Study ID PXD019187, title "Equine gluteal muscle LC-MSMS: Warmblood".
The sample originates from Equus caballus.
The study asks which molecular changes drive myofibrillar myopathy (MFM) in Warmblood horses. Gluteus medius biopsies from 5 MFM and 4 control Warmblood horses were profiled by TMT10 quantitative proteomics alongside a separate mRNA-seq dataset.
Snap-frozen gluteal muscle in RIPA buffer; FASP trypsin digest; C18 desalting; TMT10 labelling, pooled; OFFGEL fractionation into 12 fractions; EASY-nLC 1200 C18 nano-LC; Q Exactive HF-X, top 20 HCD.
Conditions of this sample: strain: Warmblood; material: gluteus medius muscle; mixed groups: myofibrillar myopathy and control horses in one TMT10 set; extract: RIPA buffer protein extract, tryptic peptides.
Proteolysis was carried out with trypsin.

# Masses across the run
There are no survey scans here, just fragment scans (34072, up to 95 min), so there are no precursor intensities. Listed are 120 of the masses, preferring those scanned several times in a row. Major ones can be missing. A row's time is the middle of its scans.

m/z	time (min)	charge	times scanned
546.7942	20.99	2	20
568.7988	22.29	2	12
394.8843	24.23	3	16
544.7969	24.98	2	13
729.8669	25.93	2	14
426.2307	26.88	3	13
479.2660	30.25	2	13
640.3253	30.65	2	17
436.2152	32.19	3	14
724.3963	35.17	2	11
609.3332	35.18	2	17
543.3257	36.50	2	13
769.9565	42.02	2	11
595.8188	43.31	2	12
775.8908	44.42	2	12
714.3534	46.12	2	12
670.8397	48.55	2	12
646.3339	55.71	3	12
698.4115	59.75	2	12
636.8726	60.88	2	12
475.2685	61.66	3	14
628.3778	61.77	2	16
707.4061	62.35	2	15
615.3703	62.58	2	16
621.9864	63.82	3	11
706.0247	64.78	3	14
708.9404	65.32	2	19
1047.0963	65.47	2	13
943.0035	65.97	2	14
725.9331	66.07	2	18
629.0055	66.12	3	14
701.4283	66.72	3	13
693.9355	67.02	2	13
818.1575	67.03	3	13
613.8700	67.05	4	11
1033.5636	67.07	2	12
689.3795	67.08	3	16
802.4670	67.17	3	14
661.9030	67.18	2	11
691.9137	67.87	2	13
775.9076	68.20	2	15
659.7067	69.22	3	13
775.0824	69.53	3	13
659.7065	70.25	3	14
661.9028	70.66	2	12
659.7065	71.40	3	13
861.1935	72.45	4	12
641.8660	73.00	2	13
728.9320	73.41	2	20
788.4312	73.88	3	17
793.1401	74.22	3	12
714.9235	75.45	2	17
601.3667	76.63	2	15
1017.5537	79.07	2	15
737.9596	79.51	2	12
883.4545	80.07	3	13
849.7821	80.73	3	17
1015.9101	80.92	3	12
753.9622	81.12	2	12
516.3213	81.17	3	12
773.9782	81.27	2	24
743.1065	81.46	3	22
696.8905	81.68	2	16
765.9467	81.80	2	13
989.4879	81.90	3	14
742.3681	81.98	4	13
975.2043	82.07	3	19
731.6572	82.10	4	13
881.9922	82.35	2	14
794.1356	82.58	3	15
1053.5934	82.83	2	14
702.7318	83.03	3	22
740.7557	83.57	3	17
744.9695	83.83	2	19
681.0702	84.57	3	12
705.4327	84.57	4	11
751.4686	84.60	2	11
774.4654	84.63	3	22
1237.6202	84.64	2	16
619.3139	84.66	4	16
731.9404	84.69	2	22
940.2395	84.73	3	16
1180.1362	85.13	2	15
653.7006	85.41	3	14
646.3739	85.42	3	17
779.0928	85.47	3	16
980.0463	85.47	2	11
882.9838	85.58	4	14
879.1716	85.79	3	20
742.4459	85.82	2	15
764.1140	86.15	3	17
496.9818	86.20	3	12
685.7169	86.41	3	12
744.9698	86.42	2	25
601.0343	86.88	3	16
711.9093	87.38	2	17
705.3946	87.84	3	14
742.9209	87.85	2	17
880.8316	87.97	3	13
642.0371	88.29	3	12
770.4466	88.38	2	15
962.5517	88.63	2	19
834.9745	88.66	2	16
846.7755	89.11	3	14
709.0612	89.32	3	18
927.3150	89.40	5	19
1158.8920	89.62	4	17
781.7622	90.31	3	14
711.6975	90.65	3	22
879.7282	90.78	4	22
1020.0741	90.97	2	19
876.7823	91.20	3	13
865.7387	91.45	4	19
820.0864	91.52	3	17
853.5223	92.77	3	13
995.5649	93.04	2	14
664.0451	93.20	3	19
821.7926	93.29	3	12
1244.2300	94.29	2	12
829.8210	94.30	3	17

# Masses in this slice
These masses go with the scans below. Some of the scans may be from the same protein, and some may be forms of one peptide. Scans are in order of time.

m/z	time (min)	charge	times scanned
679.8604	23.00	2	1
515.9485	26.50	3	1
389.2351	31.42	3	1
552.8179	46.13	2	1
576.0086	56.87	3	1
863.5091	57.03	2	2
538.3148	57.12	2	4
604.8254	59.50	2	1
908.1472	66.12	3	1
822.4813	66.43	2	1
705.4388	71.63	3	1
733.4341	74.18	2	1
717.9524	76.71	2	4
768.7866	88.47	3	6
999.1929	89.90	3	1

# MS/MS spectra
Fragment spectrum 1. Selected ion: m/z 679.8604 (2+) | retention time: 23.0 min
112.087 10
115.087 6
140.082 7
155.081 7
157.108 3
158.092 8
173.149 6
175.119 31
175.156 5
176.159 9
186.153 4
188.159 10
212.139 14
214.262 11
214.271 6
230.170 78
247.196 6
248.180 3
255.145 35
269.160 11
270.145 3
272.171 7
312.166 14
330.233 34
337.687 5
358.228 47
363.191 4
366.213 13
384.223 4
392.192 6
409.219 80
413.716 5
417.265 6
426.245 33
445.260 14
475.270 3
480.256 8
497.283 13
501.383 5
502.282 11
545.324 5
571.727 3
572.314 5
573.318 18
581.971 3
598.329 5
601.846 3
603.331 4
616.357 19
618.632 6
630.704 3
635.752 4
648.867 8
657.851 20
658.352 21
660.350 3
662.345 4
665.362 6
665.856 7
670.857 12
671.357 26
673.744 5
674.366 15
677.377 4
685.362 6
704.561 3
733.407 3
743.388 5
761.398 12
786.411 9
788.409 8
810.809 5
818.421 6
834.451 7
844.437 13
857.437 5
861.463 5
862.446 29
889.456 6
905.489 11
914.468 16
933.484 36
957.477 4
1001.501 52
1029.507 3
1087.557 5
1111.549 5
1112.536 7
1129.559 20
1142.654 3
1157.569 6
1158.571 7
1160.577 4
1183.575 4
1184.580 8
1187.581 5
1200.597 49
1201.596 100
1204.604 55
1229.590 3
Annotated peaks: y1 +R 175.119 | y2 +P 272.171 | y4 +PG 426.245 | y5 +A 497.283 | y6 +T 598.329 | y7 +S 685.362 | y8 +T 786.411 | y10 +GA 914.468 | y11 +S 1001.501 | b1 +[TMT6plex]-Q 358.228 | b2 +S 445.260 | b3 +G 502.282 | b4 +A 573.318 | b5 +T 674.366 | b6 +S 761.398 | b7 +T 862.446 | b8 +A 933.484 | b10 +PG 1087.557 | y1-H2O 157.108 | y1-NH3 158.092 | y2-NH3 255.145 | y3-NH3 312.166 | y4-NH3 409.219 | y5-NH3 480.256 | b6-H2O 743.388 | b7-H2O 844.437 | a1 330.233 | a2 417.265 | a4 545.324 | a6 733.407 | a7 834.451 | a8 905.489 | precursor-H2O^2 670.857 | precursor-NH3^2 671.357 | PG internal 155.081 | TAP internal 270.145 | immonium R-NH3 112.087 | tag ion 230.170
What it could be: {"[TMT6plex]-QSGATSTAPGPR": 0.99}
From: Xin actin binding repeat containing 1 (XIRP1, A0A9L0S527)

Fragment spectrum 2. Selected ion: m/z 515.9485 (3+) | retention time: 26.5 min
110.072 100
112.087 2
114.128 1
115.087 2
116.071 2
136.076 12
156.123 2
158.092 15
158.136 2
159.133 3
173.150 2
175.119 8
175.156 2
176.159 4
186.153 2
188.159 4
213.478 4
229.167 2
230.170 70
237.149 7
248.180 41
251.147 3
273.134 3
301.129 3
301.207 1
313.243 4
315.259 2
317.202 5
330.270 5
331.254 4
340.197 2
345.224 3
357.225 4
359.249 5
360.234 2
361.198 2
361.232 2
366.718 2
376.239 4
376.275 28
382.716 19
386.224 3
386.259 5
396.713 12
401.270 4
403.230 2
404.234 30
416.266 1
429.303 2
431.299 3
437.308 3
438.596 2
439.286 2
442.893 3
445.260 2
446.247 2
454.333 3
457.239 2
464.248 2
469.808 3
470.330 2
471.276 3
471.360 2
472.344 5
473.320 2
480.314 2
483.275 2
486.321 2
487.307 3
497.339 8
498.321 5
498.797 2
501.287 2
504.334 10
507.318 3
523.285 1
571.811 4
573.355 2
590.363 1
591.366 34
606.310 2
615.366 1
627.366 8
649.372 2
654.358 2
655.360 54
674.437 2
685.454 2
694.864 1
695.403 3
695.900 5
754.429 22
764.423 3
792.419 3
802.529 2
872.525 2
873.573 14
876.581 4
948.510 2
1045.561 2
Annotated peaks: y1 +K[TMT6plex] 376.275 | y2 +Q 504.334 | y3 +S 591.366 | y4 +Y 754.429 | y5^2 +H 446.247 | y6 +G 948.510 | y7 +P 1045.561 | y7^2 523.285 | y8^2 +P 571.811 | b1 +[TMT6plex]-S 317.202 | b2 +S 404.234 | b3 +P 501.287 | b5 +PG 655.360 | b6 +H 792.419 | b6^2 396.713 | y1-NH3 359.249 | y2-H2O 486.321 | y2-NH3 487.307 | y3-H2O 573.355 | b2-H2O 386.224 | b3-H2O 483.275 | a2 376.239 | a5 627.366 | a6 764.423 | HY-CO internal 273.134 | HY internal 301.129 | immonium H 110.072 | immonium Y 136.076 | tag ion 230.170
What it could be: {"[TMT6plex]-SSPPGHYSQK[TMT6plex]": 0.99}
From: OCIA domain-containing protein 1 (OCIAD1, A0A3Q2HHW4)

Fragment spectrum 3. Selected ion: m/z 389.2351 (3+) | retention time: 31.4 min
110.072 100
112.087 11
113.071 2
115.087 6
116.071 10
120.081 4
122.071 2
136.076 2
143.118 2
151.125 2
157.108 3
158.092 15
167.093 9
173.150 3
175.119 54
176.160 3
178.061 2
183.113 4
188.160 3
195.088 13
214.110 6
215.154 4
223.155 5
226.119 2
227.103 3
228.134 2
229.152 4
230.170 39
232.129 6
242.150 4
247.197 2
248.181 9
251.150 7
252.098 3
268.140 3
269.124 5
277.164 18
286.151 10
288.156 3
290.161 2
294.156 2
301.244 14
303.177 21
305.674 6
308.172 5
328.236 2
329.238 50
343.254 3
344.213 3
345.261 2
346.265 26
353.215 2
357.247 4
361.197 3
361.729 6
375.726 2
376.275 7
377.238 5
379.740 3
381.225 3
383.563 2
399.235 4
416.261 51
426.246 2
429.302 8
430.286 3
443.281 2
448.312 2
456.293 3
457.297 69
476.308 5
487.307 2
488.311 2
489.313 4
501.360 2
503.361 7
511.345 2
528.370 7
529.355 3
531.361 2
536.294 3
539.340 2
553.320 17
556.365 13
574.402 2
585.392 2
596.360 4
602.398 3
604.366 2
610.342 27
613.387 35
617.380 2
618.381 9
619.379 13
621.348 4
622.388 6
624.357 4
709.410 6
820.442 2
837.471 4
Annotated peaks: y1 +R 175.119 | y2 +Q 303.177 | y3 +L 416.261 | y4 +H 553.320 | y4^2 277.164 | y5 +G 610.342 | y5^2 305.674 | y6 +V 709.410 | y7 +Q 837.471 | b1 +[TMT6plex]-V 329.238 | b2 +Q 457.297 | b3 +V 556.365 | b4 +G 613.387 | b5^2 +H 375.726 | y1-H2O 157.108 | y1-NH3 158.092 | y2-NH3 286.151 | y3-NH3 399.235 | y4-NH3 536.294 | y7-NH3 820.442 | b3-NH3 539.340 | b4-NH3 596.360 | a1 301.244 | a2 429.302 | a3 528.370 | a4 585.392 | precursor-NH3^3 383.563 | GH-CO internal 167.093 | GH internal 195.088 | HL-CO internal 223.155 | QV internal 228.134 | LQ internal 242.150 | HL internal 251.150 | VGH internal 294.156 | GHL internal 308.172 | immonium H 110.072 | immonium R-NH3 112.087 | tag ion 230.170
What it could be: {"[TMT6plex]-VQVGHLQR": 0.99}
From: Xin actin binding repeat containing 1 (XIRP1, A0A9L0S527)

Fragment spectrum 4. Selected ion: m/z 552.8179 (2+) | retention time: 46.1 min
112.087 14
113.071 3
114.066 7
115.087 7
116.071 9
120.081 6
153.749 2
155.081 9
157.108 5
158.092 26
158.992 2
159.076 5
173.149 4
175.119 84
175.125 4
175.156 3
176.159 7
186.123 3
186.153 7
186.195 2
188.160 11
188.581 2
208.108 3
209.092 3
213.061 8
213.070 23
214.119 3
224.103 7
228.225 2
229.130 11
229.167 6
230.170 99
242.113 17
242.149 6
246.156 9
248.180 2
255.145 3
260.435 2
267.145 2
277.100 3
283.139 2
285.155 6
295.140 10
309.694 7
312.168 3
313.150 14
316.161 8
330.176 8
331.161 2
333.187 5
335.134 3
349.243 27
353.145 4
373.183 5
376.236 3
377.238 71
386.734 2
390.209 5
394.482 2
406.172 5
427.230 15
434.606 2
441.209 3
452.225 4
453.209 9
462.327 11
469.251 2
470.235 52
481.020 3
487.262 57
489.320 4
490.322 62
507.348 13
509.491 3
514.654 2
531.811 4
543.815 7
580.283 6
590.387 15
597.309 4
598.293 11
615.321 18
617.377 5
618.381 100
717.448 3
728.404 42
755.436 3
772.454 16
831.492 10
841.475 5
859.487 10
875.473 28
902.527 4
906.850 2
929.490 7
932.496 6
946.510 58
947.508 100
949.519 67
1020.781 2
Annotated peaks: y1 +R 175.119 | y2 +A 246.156 | y3 +S 333.187 | y4 +G 390.209 | y5 +P 487.262 | y6 +Q 615.321 | y7 +L 728.404 | b1 +[TMT6plex]-F 377.238 | b2 +L 490.322 | b3 +Q 618.381 | b5 +PG 772.454 | b6 +S 859.487 | y1-H2O 157.108 | y1-NH3 158.092 | y2-NH3 229.130 | y3-NH3 316.161 | y4-NH3 373.183 | y5-H2O 469.251 | y5-NH3 470.235 | y6-H2O 597.309 | y6-NH3 598.293 | b6-H2O 841.475 | a1 349.243 | a2 462.327 | a3 590.387 | a6 831.492 | precursor-H2O^2 543.815 | PG internal 155.081 | SA internal 159.076 | PGS-H2O internal 224.103 | PGS internal 242.113 | LQ internal 242.149 | QPG internal 283.139 | PGSA internal 313.150 | immonium R-NH3 112.087 | immonium F 120.081 | tag ion 230.170
What it could be: {"[TMT6plex]-FLQPGSAR": 0.99}
From: Glutathione S-transferase (A0A9L0SD08)

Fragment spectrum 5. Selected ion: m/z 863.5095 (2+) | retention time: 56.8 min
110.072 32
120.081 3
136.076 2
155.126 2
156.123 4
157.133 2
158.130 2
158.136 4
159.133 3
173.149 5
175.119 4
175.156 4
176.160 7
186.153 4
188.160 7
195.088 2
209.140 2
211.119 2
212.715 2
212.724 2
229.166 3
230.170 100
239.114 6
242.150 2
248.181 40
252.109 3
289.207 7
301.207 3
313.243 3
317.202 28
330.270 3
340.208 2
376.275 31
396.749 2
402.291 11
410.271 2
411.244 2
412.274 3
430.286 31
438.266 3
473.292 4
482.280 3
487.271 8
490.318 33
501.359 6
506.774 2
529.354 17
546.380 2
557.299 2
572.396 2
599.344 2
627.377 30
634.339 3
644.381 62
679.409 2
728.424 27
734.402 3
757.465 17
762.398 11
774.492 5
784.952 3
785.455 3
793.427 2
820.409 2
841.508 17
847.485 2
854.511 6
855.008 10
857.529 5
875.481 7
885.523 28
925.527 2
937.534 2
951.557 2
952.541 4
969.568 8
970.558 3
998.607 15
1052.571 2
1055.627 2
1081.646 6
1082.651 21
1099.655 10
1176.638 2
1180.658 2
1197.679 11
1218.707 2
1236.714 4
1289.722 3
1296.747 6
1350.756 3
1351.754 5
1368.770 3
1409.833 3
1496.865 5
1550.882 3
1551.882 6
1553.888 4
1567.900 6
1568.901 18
Annotated peaks: y1 +K[TMT6plex] 376.275 | y2 +N 490.318 | y3 +H 627.377 | y4 +T 728.424 | y5 +L 841.508 | y6 +Q 969.568 | y7 +L 1082.651 | y8 +D 1197.679 | y8^2 599.344 | y9 +V 1296.747 | y10 +L 1409.833 | b1 +[TMT6plex]-S 317.202 | b2 +L 430.286 | b3 +V 529.354 | b4 +D 644.381 | b5 +L 757.465 | b6 +Q 885.523 | b7 +L 998.607 | b8 +T 1099.655 | b9 +H 1236.714 | b10 +N 1350.756 | y2-NH3 473.292 | y6-H2O 951.557 | y6-NH3 952.541 | y8-NH3 1180.658 | b2-H2O 412.274 | b8-H2O 1081.646 | b9-H2O 1218.707 | a1 289.207 | a2 402.291 | a3 501.359 | a6 857.529 | precursor-H2O^2 854.511 | precursor-NH3^2 855.008 | TH-CO internal 211.119 | TH internal 239.114 | LQ internal 242.150 | HN internal 252.109 | immonium H 110.072 | tag ion 230.170 | b10 isotope 1351.754
What it could be: {"[TMT6plex]-SLVDLQLTHNK[TMT6plex]": 0.99}
From: Lumican (LUM, A0A9L0T021)

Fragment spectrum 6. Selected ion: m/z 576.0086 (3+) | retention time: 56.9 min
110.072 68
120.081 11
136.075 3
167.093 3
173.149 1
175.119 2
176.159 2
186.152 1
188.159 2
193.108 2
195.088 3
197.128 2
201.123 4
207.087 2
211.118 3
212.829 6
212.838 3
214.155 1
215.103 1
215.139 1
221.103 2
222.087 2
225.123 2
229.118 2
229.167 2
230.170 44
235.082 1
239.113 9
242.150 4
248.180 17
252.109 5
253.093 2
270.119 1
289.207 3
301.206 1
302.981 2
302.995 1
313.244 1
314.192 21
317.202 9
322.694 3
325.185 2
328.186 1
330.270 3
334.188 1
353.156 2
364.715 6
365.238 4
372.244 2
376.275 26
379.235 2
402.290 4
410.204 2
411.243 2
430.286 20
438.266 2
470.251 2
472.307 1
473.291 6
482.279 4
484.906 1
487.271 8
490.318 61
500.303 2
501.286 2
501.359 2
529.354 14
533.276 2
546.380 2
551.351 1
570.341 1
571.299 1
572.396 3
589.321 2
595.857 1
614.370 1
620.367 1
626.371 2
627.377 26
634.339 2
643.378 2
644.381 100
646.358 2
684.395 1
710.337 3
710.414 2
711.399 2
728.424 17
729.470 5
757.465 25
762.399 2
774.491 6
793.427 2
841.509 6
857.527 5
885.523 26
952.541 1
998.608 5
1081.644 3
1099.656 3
Same neutral mass as scan 5, at another charge and at about the same time. The peaks in common include that scan's b6, b7, b8, y1, y2, y3, y4 and y5.
Annotated peaks: y1 +K[TMT6plex] 376.275 | y2 +N 490.318 | y3 +H 627.377 | y3^2 314.192 | y4 +T 728.424 | y4^2 364.715 | y5 +L 841.509 | b1 +[TMT6plex]-S 317.202 | b2 +L 430.286 | b3 +V 529.354 | b4 +D 644.381 | b5 +L 757.465 | b6 +Q 885.523 | b7 +L 998.608 | b8 +T 1099.656 | y2-H2O 472.307 | y2-NH3 473.291 | y4-H2O 710.414 | y4-NH3 711.399 | y6-NH3 952.541 | b4-H2O 626.371 | b8-H2O 1081.644 | a1 289.207 | a2 402.290 | a3 501.359 | a5 729.470 | a6 857.527 | precursor-NH3^3 570.341 | LT-H2O internal 197.128 | DL-CO internal 201.123 | TH-CO internal 211.118 | LQ-CO internal 214.155 | VD internal 215.103 | LT internal 215.139 | TH-H2O internal 221.103 | DL internal 229.118 | TH internal 239.113 | LQ internal 242.150 | HN internal 252.109 | LVD internal 328.186 | THN internal 353.156 | immonium H 110.072 | tag ion 230.170
What it could be: {"[TMT6plex]-SLVDLQLTHNK[TMT6plex]": 0.99}
From: Lumican (LUM, A0A9L0T021)

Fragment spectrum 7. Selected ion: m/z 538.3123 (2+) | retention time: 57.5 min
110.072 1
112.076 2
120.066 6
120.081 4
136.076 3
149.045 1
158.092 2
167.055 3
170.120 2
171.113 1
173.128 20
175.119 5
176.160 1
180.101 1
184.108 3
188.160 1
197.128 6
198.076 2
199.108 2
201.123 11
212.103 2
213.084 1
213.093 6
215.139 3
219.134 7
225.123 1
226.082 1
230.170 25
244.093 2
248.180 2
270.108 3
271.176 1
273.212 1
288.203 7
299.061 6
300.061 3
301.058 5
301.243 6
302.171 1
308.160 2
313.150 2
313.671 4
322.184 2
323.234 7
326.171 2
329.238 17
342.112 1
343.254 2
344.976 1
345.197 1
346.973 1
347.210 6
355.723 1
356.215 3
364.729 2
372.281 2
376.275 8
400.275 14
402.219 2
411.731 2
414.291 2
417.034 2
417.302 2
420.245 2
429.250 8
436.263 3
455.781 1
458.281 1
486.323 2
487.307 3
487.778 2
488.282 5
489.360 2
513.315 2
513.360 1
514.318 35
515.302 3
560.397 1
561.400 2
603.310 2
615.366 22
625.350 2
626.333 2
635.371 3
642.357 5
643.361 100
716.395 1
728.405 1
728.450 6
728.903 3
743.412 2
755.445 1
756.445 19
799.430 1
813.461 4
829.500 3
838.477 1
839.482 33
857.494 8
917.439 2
Annotated peaks: y1 +T 120.066 | y2 +V 219.134 | b1 +[TMT6plex]-V 329.238 | b2 +A 400.275 | b3 +N 514.318 | b4 +E 643.361 | b5 +I 756.445 | b6 +T 857.494 | y2-H2O 201.123 | y3-H2O 302.171 | b4-H2O 625.350 | b4-NH3 626.333 | b6-H2O 839.482 | a1 301.243 | a2 372.281 | a3 486.323 | a4 615.366 | a5 728.450 | a6 829.500 | IT-H2O internal 197.128 | IT internal 215.139 | NE-H2O internal 226.082 | NE internal 244.093 | tag ion 230.170
What it could be: {"[TMT6plex]-VANEITVT": 0.99}
From: Lumican (LUM, A0A9L0T021)

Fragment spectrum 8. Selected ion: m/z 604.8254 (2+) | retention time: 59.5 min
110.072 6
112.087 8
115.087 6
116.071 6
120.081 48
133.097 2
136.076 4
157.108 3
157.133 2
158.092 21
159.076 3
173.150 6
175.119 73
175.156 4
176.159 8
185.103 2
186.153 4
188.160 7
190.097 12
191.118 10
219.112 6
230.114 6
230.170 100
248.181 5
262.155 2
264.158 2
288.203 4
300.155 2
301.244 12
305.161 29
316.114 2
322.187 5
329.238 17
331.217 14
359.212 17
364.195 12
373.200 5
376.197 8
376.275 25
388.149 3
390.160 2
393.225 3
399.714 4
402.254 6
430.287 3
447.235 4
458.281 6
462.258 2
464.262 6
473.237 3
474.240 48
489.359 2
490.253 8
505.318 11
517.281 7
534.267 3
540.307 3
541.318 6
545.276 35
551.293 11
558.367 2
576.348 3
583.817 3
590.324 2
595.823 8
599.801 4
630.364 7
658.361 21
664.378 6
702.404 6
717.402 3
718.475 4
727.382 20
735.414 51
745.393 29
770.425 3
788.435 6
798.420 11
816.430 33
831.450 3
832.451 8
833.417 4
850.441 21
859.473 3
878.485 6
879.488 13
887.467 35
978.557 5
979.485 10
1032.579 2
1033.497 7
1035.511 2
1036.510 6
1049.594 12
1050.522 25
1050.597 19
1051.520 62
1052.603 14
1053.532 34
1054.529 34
Annotated peaks: y1 +R 175.119 | y2 +F 322.187 | y3 +A 393.225 | y4 +A 464.262 | y5 +S 551.293 | y6 +I 664.378 | y7 +A 735.414 | y8 +D 850.441 | b1 +[TMT6plex]-E 359.212 | b2 +D 474.240 | b3 +A 545.276 | b4 +I 658.361 | b5 +S 745.393 | b6 +A 816.430 | b7 +A 887.467 | y1-H2O 157.108 | y1-NH3 158.092 | y2-NH3 305.161 | y3-NH3 376.197 | y4-NH3 447.235 | y5-NH3 534.267 | y7-H2O 717.402 | y8-NH3 833.417 | b5-H2O 727.382 | b6-H2O 798.420 | a1 331.217 | a3 517.281 | a4 630.364 | a6 788.435 | a7 859.473 | precursor-H2O^2 595.823 | SA internal 159.076 | AF-CO internal 191.118 | AF internal 219.112 | SAA internal 230.114 | DAI internal 300.155 | immonium R-NH3 112.087 | immonium F 120.081 | tag ion 230.170
What it could be: {"[TMT6plex]-EDAISAAFR": 0.99}
From: Lumican (LUM, A0A9L0T021)

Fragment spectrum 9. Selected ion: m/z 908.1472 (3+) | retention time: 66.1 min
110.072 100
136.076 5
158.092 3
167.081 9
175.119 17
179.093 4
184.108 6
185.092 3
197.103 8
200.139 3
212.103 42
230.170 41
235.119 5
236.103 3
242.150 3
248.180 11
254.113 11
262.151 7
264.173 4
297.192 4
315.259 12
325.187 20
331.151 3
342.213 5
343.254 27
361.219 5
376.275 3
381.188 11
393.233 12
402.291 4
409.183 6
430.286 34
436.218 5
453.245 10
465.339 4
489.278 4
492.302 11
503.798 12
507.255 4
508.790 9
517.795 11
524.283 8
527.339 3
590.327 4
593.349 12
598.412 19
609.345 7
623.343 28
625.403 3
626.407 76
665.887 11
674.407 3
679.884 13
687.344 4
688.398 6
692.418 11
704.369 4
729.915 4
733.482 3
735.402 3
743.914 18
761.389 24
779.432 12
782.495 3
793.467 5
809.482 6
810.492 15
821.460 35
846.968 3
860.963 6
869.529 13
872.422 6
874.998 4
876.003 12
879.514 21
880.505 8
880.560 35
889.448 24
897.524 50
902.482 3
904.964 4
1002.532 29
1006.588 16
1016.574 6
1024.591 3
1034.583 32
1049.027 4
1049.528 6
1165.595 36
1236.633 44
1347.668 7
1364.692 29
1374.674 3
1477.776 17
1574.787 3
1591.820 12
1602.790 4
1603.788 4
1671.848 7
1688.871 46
Annotated peaks: y1 +R 175.119 | y2 +S 262.151 | y3 +V 361.219 | y4 +Q 489.278 | y5 +T 590.327 | y6 +N 704.369 | y7 +G 761.389 | y8 +Q 889.448 | y9 +L 1002.532 | y10 +Y 1165.595 | y11 +A 1236.633 | y12 +Q 1364.692 | y13 +L 1477.776 | y14 +N 1591.820 | y15 +P 1688.871 | y19^2 1049.027 | b1 +[TMT6plex]-L 343.254 | b2 +S 430.286 | b3 +P 527.339 | b4 +V 626.407 | b6 +PS 810.492 | b7 +S 897.524 | b8 +H 1034.583 | b8^2 517.795 | b10^2 +PN 623.343 | b11^2 +L 679.884 | b12^2 +Q 743.914 | b13^2 +A 779.432 | b14^2 +Y 860.963 | y1-NH3 158.092 | y6-NH3 687.344 | y8-NH3 872.422 | y8-H2O^2 436.218 | y12-NH3 1347.668 | y14-NH3 1574.787 | y15-NH3 1671.848 | b7-H2O 879.514 | b8-H2O 1016.574 | b8-H2O^2 508.790 | b12-NH3^2 735.402 | a1 315.259 | a2 402.291 | a4 598.412 | a6 782.495 | a7 869.529 | a8 1006.588 | precursor-NH3^3 902.482 | SP-H2O internal 167.081 | PN-CO internal 184.108 | SP internal 185.092 | PN internal 212.103 | HP internal 235.119 | LQ internal 242.150 | PNL internal 325.187 | PSSH internal 409.183 | PNLQ internal 453.245 | PNLQA internal 524.283 | immonium H 110.072 | immonium Y 136.076 | tag ion 230.170 | y19^2 isotope 1049.528
What it could be: {"[TMT6plex]-LSPVPSSHPNLQAYLQGNTQVSR": 0.99}
From: Prune exopolyphosphatase 1 (PRUNE1, F7D785)

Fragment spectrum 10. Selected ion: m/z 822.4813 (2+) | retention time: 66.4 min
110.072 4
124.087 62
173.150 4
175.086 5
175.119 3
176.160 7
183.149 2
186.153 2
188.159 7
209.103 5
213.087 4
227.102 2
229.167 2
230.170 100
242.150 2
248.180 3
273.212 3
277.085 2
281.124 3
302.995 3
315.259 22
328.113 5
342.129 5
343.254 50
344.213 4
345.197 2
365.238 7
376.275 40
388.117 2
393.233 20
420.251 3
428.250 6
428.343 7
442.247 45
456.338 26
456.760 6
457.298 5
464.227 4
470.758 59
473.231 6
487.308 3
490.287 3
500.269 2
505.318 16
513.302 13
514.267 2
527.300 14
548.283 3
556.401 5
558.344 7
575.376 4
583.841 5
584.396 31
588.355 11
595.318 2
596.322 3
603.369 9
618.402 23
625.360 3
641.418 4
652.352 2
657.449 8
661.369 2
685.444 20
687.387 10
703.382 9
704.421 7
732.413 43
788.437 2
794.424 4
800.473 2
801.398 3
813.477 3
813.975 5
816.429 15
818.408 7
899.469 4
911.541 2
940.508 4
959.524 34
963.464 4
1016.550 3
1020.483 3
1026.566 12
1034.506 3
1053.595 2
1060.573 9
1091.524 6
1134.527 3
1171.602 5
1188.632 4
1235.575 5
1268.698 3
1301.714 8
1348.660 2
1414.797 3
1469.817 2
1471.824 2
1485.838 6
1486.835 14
Annotated peaks: y1 +K[TMT6plex] 376.275 | y2 +E 505.318 | y3 +L 618.402 | y6 +PED 959.524 | y7 +T 1060.573 | y8 +Q 1188.632 | y9 +I 1301.714 | b1 +[TMT6plex]-L 343.254 | b2 +I 456.338 | b3 +Q 584.396 | b4 +T 685.444 | b6 +PE 911.541 | b7 +D 1026.566 | b9 +LE 1268.698 | y2-H2O 487.308 | y8-NH3 1171.602 | a1 315.259 | a2 428.343 | a3 556.401 | a4 657.449 | precursor-H2O^2 813.477 | precursor-NH3^2 813.975 | PED internal 342.129 | tag ion 230.170
What it could be: {"[TMT6plex]-LIQTPEDLEK[TMT6plex]": 0.99}
From: Glutathione S-transferase (A0A9L0SD08)

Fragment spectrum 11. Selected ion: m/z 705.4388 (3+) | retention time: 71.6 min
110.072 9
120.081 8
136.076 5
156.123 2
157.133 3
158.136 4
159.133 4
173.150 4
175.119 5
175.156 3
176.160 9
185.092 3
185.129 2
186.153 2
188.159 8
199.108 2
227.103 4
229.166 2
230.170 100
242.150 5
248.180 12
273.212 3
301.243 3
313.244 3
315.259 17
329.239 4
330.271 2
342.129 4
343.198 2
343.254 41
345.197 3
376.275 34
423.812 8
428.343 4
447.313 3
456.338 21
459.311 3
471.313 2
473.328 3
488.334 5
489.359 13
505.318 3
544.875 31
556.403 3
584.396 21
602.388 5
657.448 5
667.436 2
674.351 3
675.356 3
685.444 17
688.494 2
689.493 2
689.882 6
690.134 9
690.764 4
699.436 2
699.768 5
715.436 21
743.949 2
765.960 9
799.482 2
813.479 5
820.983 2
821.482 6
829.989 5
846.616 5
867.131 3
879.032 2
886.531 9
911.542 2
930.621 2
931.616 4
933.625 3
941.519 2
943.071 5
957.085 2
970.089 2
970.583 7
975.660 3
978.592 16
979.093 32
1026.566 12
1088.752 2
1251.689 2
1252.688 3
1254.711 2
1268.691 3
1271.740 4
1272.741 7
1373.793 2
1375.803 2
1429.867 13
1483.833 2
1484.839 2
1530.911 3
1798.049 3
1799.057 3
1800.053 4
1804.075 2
Compared with scan 10, this peptide measures about 470.35 Da heavier. The peaks in common include scan 10's b1, b2, b3, b4, b6, b7, b9 and y1. Shifted by that mass: scan 10's y2 to 975.660 (y4 here), y3 to 1088.752 (y5 here), y6 to 1429.867 (y8 here), y7 to 1530.911 (y9 here).
Annotated peaks: y1 +K[TMT6plex] 376.275 | y2 +L 489.359 | y3 +K[TMT6plex] 846.616 | y3^2 423.812 | y4 +E 975.660 | y4^2 488.334 | y5 +L 1088.752 | y5^2 544.875 | y6^2 +D 602.388 | y8 +PE 1429.867 | y8^2 715.436 | y9 +T 1530.911 | y9^2 765.960 | y10^2 +Q 829.989 | y11^2 +I 886.531 | b1 +[TMT6plex]-L 343.254 | b2 +I 456.338 | b3 +Q 584.396 | b4 +T 685.444 | b6 +PE 911.542 | b7 +D 1026.566 | b9 +LE 1268.691 | b10^2 +K[TMT6plex] 813.479 | y10-H2O^2 820.983 | y10-NH3^2 821.482 | b4-H2O 667.436 | a1 315.259 | a2 428.343 | a3 556.403 | a4 657.448 | precursor-H2O^3 699.436 | precursor-NH3^3 699.768 | TP internal 199.108 | PE internal 227.103 | IQ internal 242.150 | PED internal 342.129 | IQT internal 343.198 | PEDLEK[TMT6plex] internal 941.519 | tag ion 230.170
What it could be: {"[TMT6plex]-LIQTPEDLEK[TMT6plex]LK[TMT6plex]": 0.99}
From: Glutathione S-transferase (A0A9L0SD08)

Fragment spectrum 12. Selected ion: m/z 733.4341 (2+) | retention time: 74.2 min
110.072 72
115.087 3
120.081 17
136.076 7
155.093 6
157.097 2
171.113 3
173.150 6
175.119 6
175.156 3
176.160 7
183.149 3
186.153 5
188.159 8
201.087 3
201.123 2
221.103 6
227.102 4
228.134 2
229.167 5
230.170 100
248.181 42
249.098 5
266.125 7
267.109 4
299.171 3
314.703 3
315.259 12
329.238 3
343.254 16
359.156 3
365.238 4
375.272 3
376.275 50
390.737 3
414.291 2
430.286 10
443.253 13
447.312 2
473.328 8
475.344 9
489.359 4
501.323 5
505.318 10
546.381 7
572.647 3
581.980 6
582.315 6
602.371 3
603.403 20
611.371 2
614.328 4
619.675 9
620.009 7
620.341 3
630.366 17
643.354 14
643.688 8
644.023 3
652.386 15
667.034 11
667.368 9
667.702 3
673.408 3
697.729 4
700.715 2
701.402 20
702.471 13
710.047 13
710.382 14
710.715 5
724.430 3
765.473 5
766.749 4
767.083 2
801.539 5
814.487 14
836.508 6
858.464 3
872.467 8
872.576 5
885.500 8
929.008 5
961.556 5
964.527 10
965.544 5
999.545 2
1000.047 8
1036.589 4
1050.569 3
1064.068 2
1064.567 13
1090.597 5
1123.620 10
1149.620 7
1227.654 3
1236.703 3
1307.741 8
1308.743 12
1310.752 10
Annotated peaks: y1 +K[TMT6plex] 376.275 | y2 +E 505.318 | y3 +F 652.386 | y4 +I 765.473 | y5 +A 836.508 | y6 +E 965.544 | y7 +A 1036.589 | y8 +S 1123.620 | b1 +[TMT6plex]-L 343.254 | b2 +S 430.286 | b3 +A 501.323 | b4 +E 630.366 | b5 +A 701.402 | b6 +I 814.487 | b7 +F 961.556 | b8 +E 1090.597 | a1 315.259 | a3 473.328 | a4 602.371 | a5 673.408 | precursor-H2O^2 724.430 | SAEA internal 359.156 | immonium F 120.081 | tag ion 230.170
What it could be: {"[TMT6plex]-LSAEAIFEK[TMT6plex]": 0.99}
From: Prune exopolyphosphatase 1 (PRUNE1, F7D785)

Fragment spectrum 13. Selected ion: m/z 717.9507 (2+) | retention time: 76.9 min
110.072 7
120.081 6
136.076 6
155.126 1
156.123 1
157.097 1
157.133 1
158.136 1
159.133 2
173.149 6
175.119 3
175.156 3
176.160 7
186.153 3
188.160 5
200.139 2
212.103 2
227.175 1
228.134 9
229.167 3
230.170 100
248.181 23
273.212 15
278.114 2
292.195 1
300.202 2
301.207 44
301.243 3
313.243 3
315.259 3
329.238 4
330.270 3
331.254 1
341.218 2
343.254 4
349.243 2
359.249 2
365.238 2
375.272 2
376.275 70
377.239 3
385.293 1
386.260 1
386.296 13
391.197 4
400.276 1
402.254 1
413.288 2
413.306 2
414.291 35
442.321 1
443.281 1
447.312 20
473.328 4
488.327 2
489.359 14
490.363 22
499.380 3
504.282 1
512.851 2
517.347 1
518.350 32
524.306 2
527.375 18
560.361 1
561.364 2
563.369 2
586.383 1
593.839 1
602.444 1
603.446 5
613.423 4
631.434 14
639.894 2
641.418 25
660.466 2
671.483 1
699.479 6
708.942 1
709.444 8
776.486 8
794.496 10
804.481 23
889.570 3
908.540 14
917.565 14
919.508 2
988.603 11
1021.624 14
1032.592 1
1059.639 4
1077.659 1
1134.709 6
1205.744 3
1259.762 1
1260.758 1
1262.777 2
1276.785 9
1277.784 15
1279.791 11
Annotated peaks: y1 +K[TMT6plex] 376.275 | y2 +A 447.312 | y3 +A 518.350 | y4 +I 631.434 | y5 +Y 794.496 | y6 +N 908.540 | y7 +L 1021.624 | y8 +I 1134.709 | b1 +[TMT6plex]-A 301.207 | b2 +I 414.291 | b3 +L 527.375 | b4 +N 641.418 | b5 +Y 804.481 | b6 +I 917.565 | b7 +A 988.603 | b8 +A 1059.639 | y1-NH3 359.249 | y4-H2O 613.423 | a1 273.212 | a2 386.296 | a3 499.380 | a5 776.486 | a6 889.570 | precursor-NH3^2 709.444 | LN-CO internal 200.139 | IL internal 227.175 | LN internal 228.134 | NY internal 278.114 | ILN internal 341.218 | LNY internal 391.197 | ILNY internal 504.282 | immonium Y 136.076 | tag ion 230.170
What it could be: {"[TMT6plex]-AILNYIAAK[TMT6plex]": 0.99}
From: Glutathione S-transferase (A0A9L0SD08)

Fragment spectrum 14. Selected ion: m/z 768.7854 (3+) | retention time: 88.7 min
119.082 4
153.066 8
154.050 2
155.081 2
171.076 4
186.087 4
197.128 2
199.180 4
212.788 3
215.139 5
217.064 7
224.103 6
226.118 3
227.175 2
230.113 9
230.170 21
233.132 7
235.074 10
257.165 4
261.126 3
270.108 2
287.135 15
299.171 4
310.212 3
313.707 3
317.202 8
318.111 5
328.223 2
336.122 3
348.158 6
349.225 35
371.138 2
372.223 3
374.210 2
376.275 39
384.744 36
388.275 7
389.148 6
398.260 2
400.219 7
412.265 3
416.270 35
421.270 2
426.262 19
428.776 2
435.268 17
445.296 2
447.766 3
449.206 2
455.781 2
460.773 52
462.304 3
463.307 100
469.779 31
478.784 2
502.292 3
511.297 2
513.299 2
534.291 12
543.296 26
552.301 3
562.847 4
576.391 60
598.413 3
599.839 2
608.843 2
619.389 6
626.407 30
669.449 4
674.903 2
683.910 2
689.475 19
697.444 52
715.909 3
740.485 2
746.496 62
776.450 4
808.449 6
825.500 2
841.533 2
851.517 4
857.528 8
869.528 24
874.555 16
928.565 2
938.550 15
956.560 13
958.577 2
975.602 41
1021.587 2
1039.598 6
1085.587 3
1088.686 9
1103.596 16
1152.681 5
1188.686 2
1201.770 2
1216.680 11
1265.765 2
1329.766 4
Annotated peaks: y1 +K[TMT6plex] 376.275 | y2 +S 463.307 | y3 +I 576.391 | y4 +L 689.475 | y5 +G 746.496 | y6 +Q 874.555 | y7 +T 975.602 | y8 +I 1088.686 | y9 +L 1201.770 | y10^2 +M[Oxidation] 674.903 | b1 +[TMT6plex]-S 317.202 | b2 +V 416.270 | b4 +PL 626.407 | b5 +A 697.444 | b7 +AT 869.528 | b8 +S 956.560 | b9 +M[Oxidation] 1103.596 | b10 +L 1216.680 | b11 +I 1329.766 | y2-H2O 445.296 | y6-NH3 857.528 | y6-H2O^2 428.776 | y7-NH3 958.577 | b2-H2O 398.260 | b7-H2O 851.517 | b8-H2O 938.550 | b9-CH4SO 1039.598 | b9-H2O 1085.587 | b11-CH4SO 1265.765 | a2 388.275 | a4 598.413 | a5 669.449 | a7 841.533 | a8 928.565 | a10 1188.686 | precursor^2 1152.681 | QG internal 186.087 | VP internal 197.128 | LI-CO internal 199.180 | IT internal 215.139 | SM[Oxidation]-H2O internal 217.064 | LI internal 227.175 | TQ internal 230.113 | M[Oxidation]L-CO internal 233.132 | SM[Oxidation] internal 235.074 | M[Oxidation]L internal 261.126 | TQG internal 287.135 | QGL internal 299.171 | VPL internal 310.212 | TSM[Oxidation]-H2O internal 318.111 | LIT internal 328.223 | TSM[Oxidation] internal 336.122 | SM[Oxidation]L internal 348.158 | M[Oxidation]LI internal 374.210 | ITQG internal 400.219 | TSM[Oxidation]L internal 449.206 | tag ion 230.170
What it could be: {"[TMT6plex]-SVPLAATSM[Oxidation]LITQGLISK[TMT6plex]": 0.99}
From: OCIA domain-containing protein 1 (OCIAD1, A0A3Q2HHW4)

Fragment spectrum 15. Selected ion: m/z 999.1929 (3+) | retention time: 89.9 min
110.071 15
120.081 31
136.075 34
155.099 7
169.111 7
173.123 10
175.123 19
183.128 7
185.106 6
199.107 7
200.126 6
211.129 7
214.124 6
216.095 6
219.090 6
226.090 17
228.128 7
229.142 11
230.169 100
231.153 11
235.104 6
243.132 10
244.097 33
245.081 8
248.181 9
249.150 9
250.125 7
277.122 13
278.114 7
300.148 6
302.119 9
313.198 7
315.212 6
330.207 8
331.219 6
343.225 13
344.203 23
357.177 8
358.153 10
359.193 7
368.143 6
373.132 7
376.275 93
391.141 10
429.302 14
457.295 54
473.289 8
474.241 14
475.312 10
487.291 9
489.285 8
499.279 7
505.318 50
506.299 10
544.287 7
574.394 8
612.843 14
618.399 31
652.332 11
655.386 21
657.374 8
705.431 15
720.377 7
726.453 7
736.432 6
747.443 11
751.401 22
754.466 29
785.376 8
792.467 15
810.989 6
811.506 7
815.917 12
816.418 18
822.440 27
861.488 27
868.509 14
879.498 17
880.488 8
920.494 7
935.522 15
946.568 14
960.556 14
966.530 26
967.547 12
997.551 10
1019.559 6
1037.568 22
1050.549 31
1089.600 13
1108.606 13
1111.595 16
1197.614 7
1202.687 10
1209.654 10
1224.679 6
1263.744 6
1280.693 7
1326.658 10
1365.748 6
Annotated peaks: y1 +K[TMT6plex] 376.275 | y2 +E 505.318 | y3 +L 618.399 | y4 +E 747.443 | y5 +N 861.488 | y6 +V 960.556 | y7 +E 1089.600 | y8 +L 1202.687 | y9 +Y 1365.748 | b2 +[TMT6plex]-NI 457.295 | b5 +PTV 754.466 | b6 +N 868.509 | b7 +E 997.551 | b8 +N 1111.595 | b9 +L 1224.679 | a2 429.302 | ENL internal 357.177 | immonium Y 136.075 | tag ion 230.169
What it could be: {"[TMT6plex]-NIPTVNENLENYYLEVNELEK[TMT6plex]": 0.99}
From: Lumican (LUM, A0A9L0T021)

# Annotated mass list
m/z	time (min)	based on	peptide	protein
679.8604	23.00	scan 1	[TMT6plex]-QSGATSTAPGPR	XIRP1
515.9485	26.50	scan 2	[TMT6plex]-SSPPGHYSQK[TMT6plex]	OCIAD1
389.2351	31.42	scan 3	[TMT6plex]-VQVGHLQR	XIRP1
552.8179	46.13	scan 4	[TMT6plex]-FLQPGSAR	Glutathione S-transferase (A0A9L0SD08)
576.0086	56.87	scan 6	[TMT6plex]-SLVDLQLTHNK[TMT6plex]	LUM
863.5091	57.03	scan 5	[TMT6plex]-SLVDLQLTHNK[TMT6plex]	LUM
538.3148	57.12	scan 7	[TMT6plex]-VANEITVT	LUM
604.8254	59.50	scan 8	[TMT6plex]-EDAISAAFR	LUM
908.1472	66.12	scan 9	[TMT6plex]-LSPVPSSHPNLQAYLQGNTQVSR	PRUNE1
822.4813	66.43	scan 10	[TMT6plex]-LIQTPEDLEK[TMT6plex]	Glutathione S-transferase (A0A9L0SD08)
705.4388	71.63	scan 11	[TMT6plex]-LIQTPEDLEK[TMT6plex]LK[TMT6plex]	Glutathione S-transferase (A0A9L0SD08)
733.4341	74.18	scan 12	[TMT6plex]-LSAEAIFEK[TMT6plex]	PRUNE1
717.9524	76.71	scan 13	[TMT6plex]-AILNYIAAK[TMT6plex]	Glutathione S-transferase (A0A9L0SD08)
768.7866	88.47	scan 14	[TMT6plex]-SVPLAATSM[Oxidation]LITQGLISK[TMT6plex]	OCIAD1
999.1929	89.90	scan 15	[TMT6plex]-NIPTVNENLENYYLEVNELEK[TMT6plex]	LUM

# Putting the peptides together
- Scans 1 and 3: 2 peptides of Xin actin binding repeat containing 1 (XIRP1, A0A9L0S527). These scans cover residues 397-404 and 1029-1040 of its 1843 residues.
- Scans 2 and 14: 2 peptides of OCIA domain-containing protein 1 (OCIAD1, A0A3Q2HHW4). These scans cover residues 47-64 and 122-131 of its 270 residues.
- Scans 4, 10, 11 and 13: 4 peptides of Glutathione S-transferase (A0A9L0SD08). These scans cover residues 34-45, 70-78 and 308-315 of its 333 residues.
- Scans 5, 6, 7, 8 and 15: 4 peptides of Lumican (LUM, A0A9L0T021). These scans cover residues 154-164, 189-197, 284-304 and 347-354 of its 354 residues.
- Scans 9 and 12: 2 peptides of Prune exopolyphosphatase 1 (PRUNE1, F7D785). These scans cover residues 91-113 and 193-201 of its 218 residues.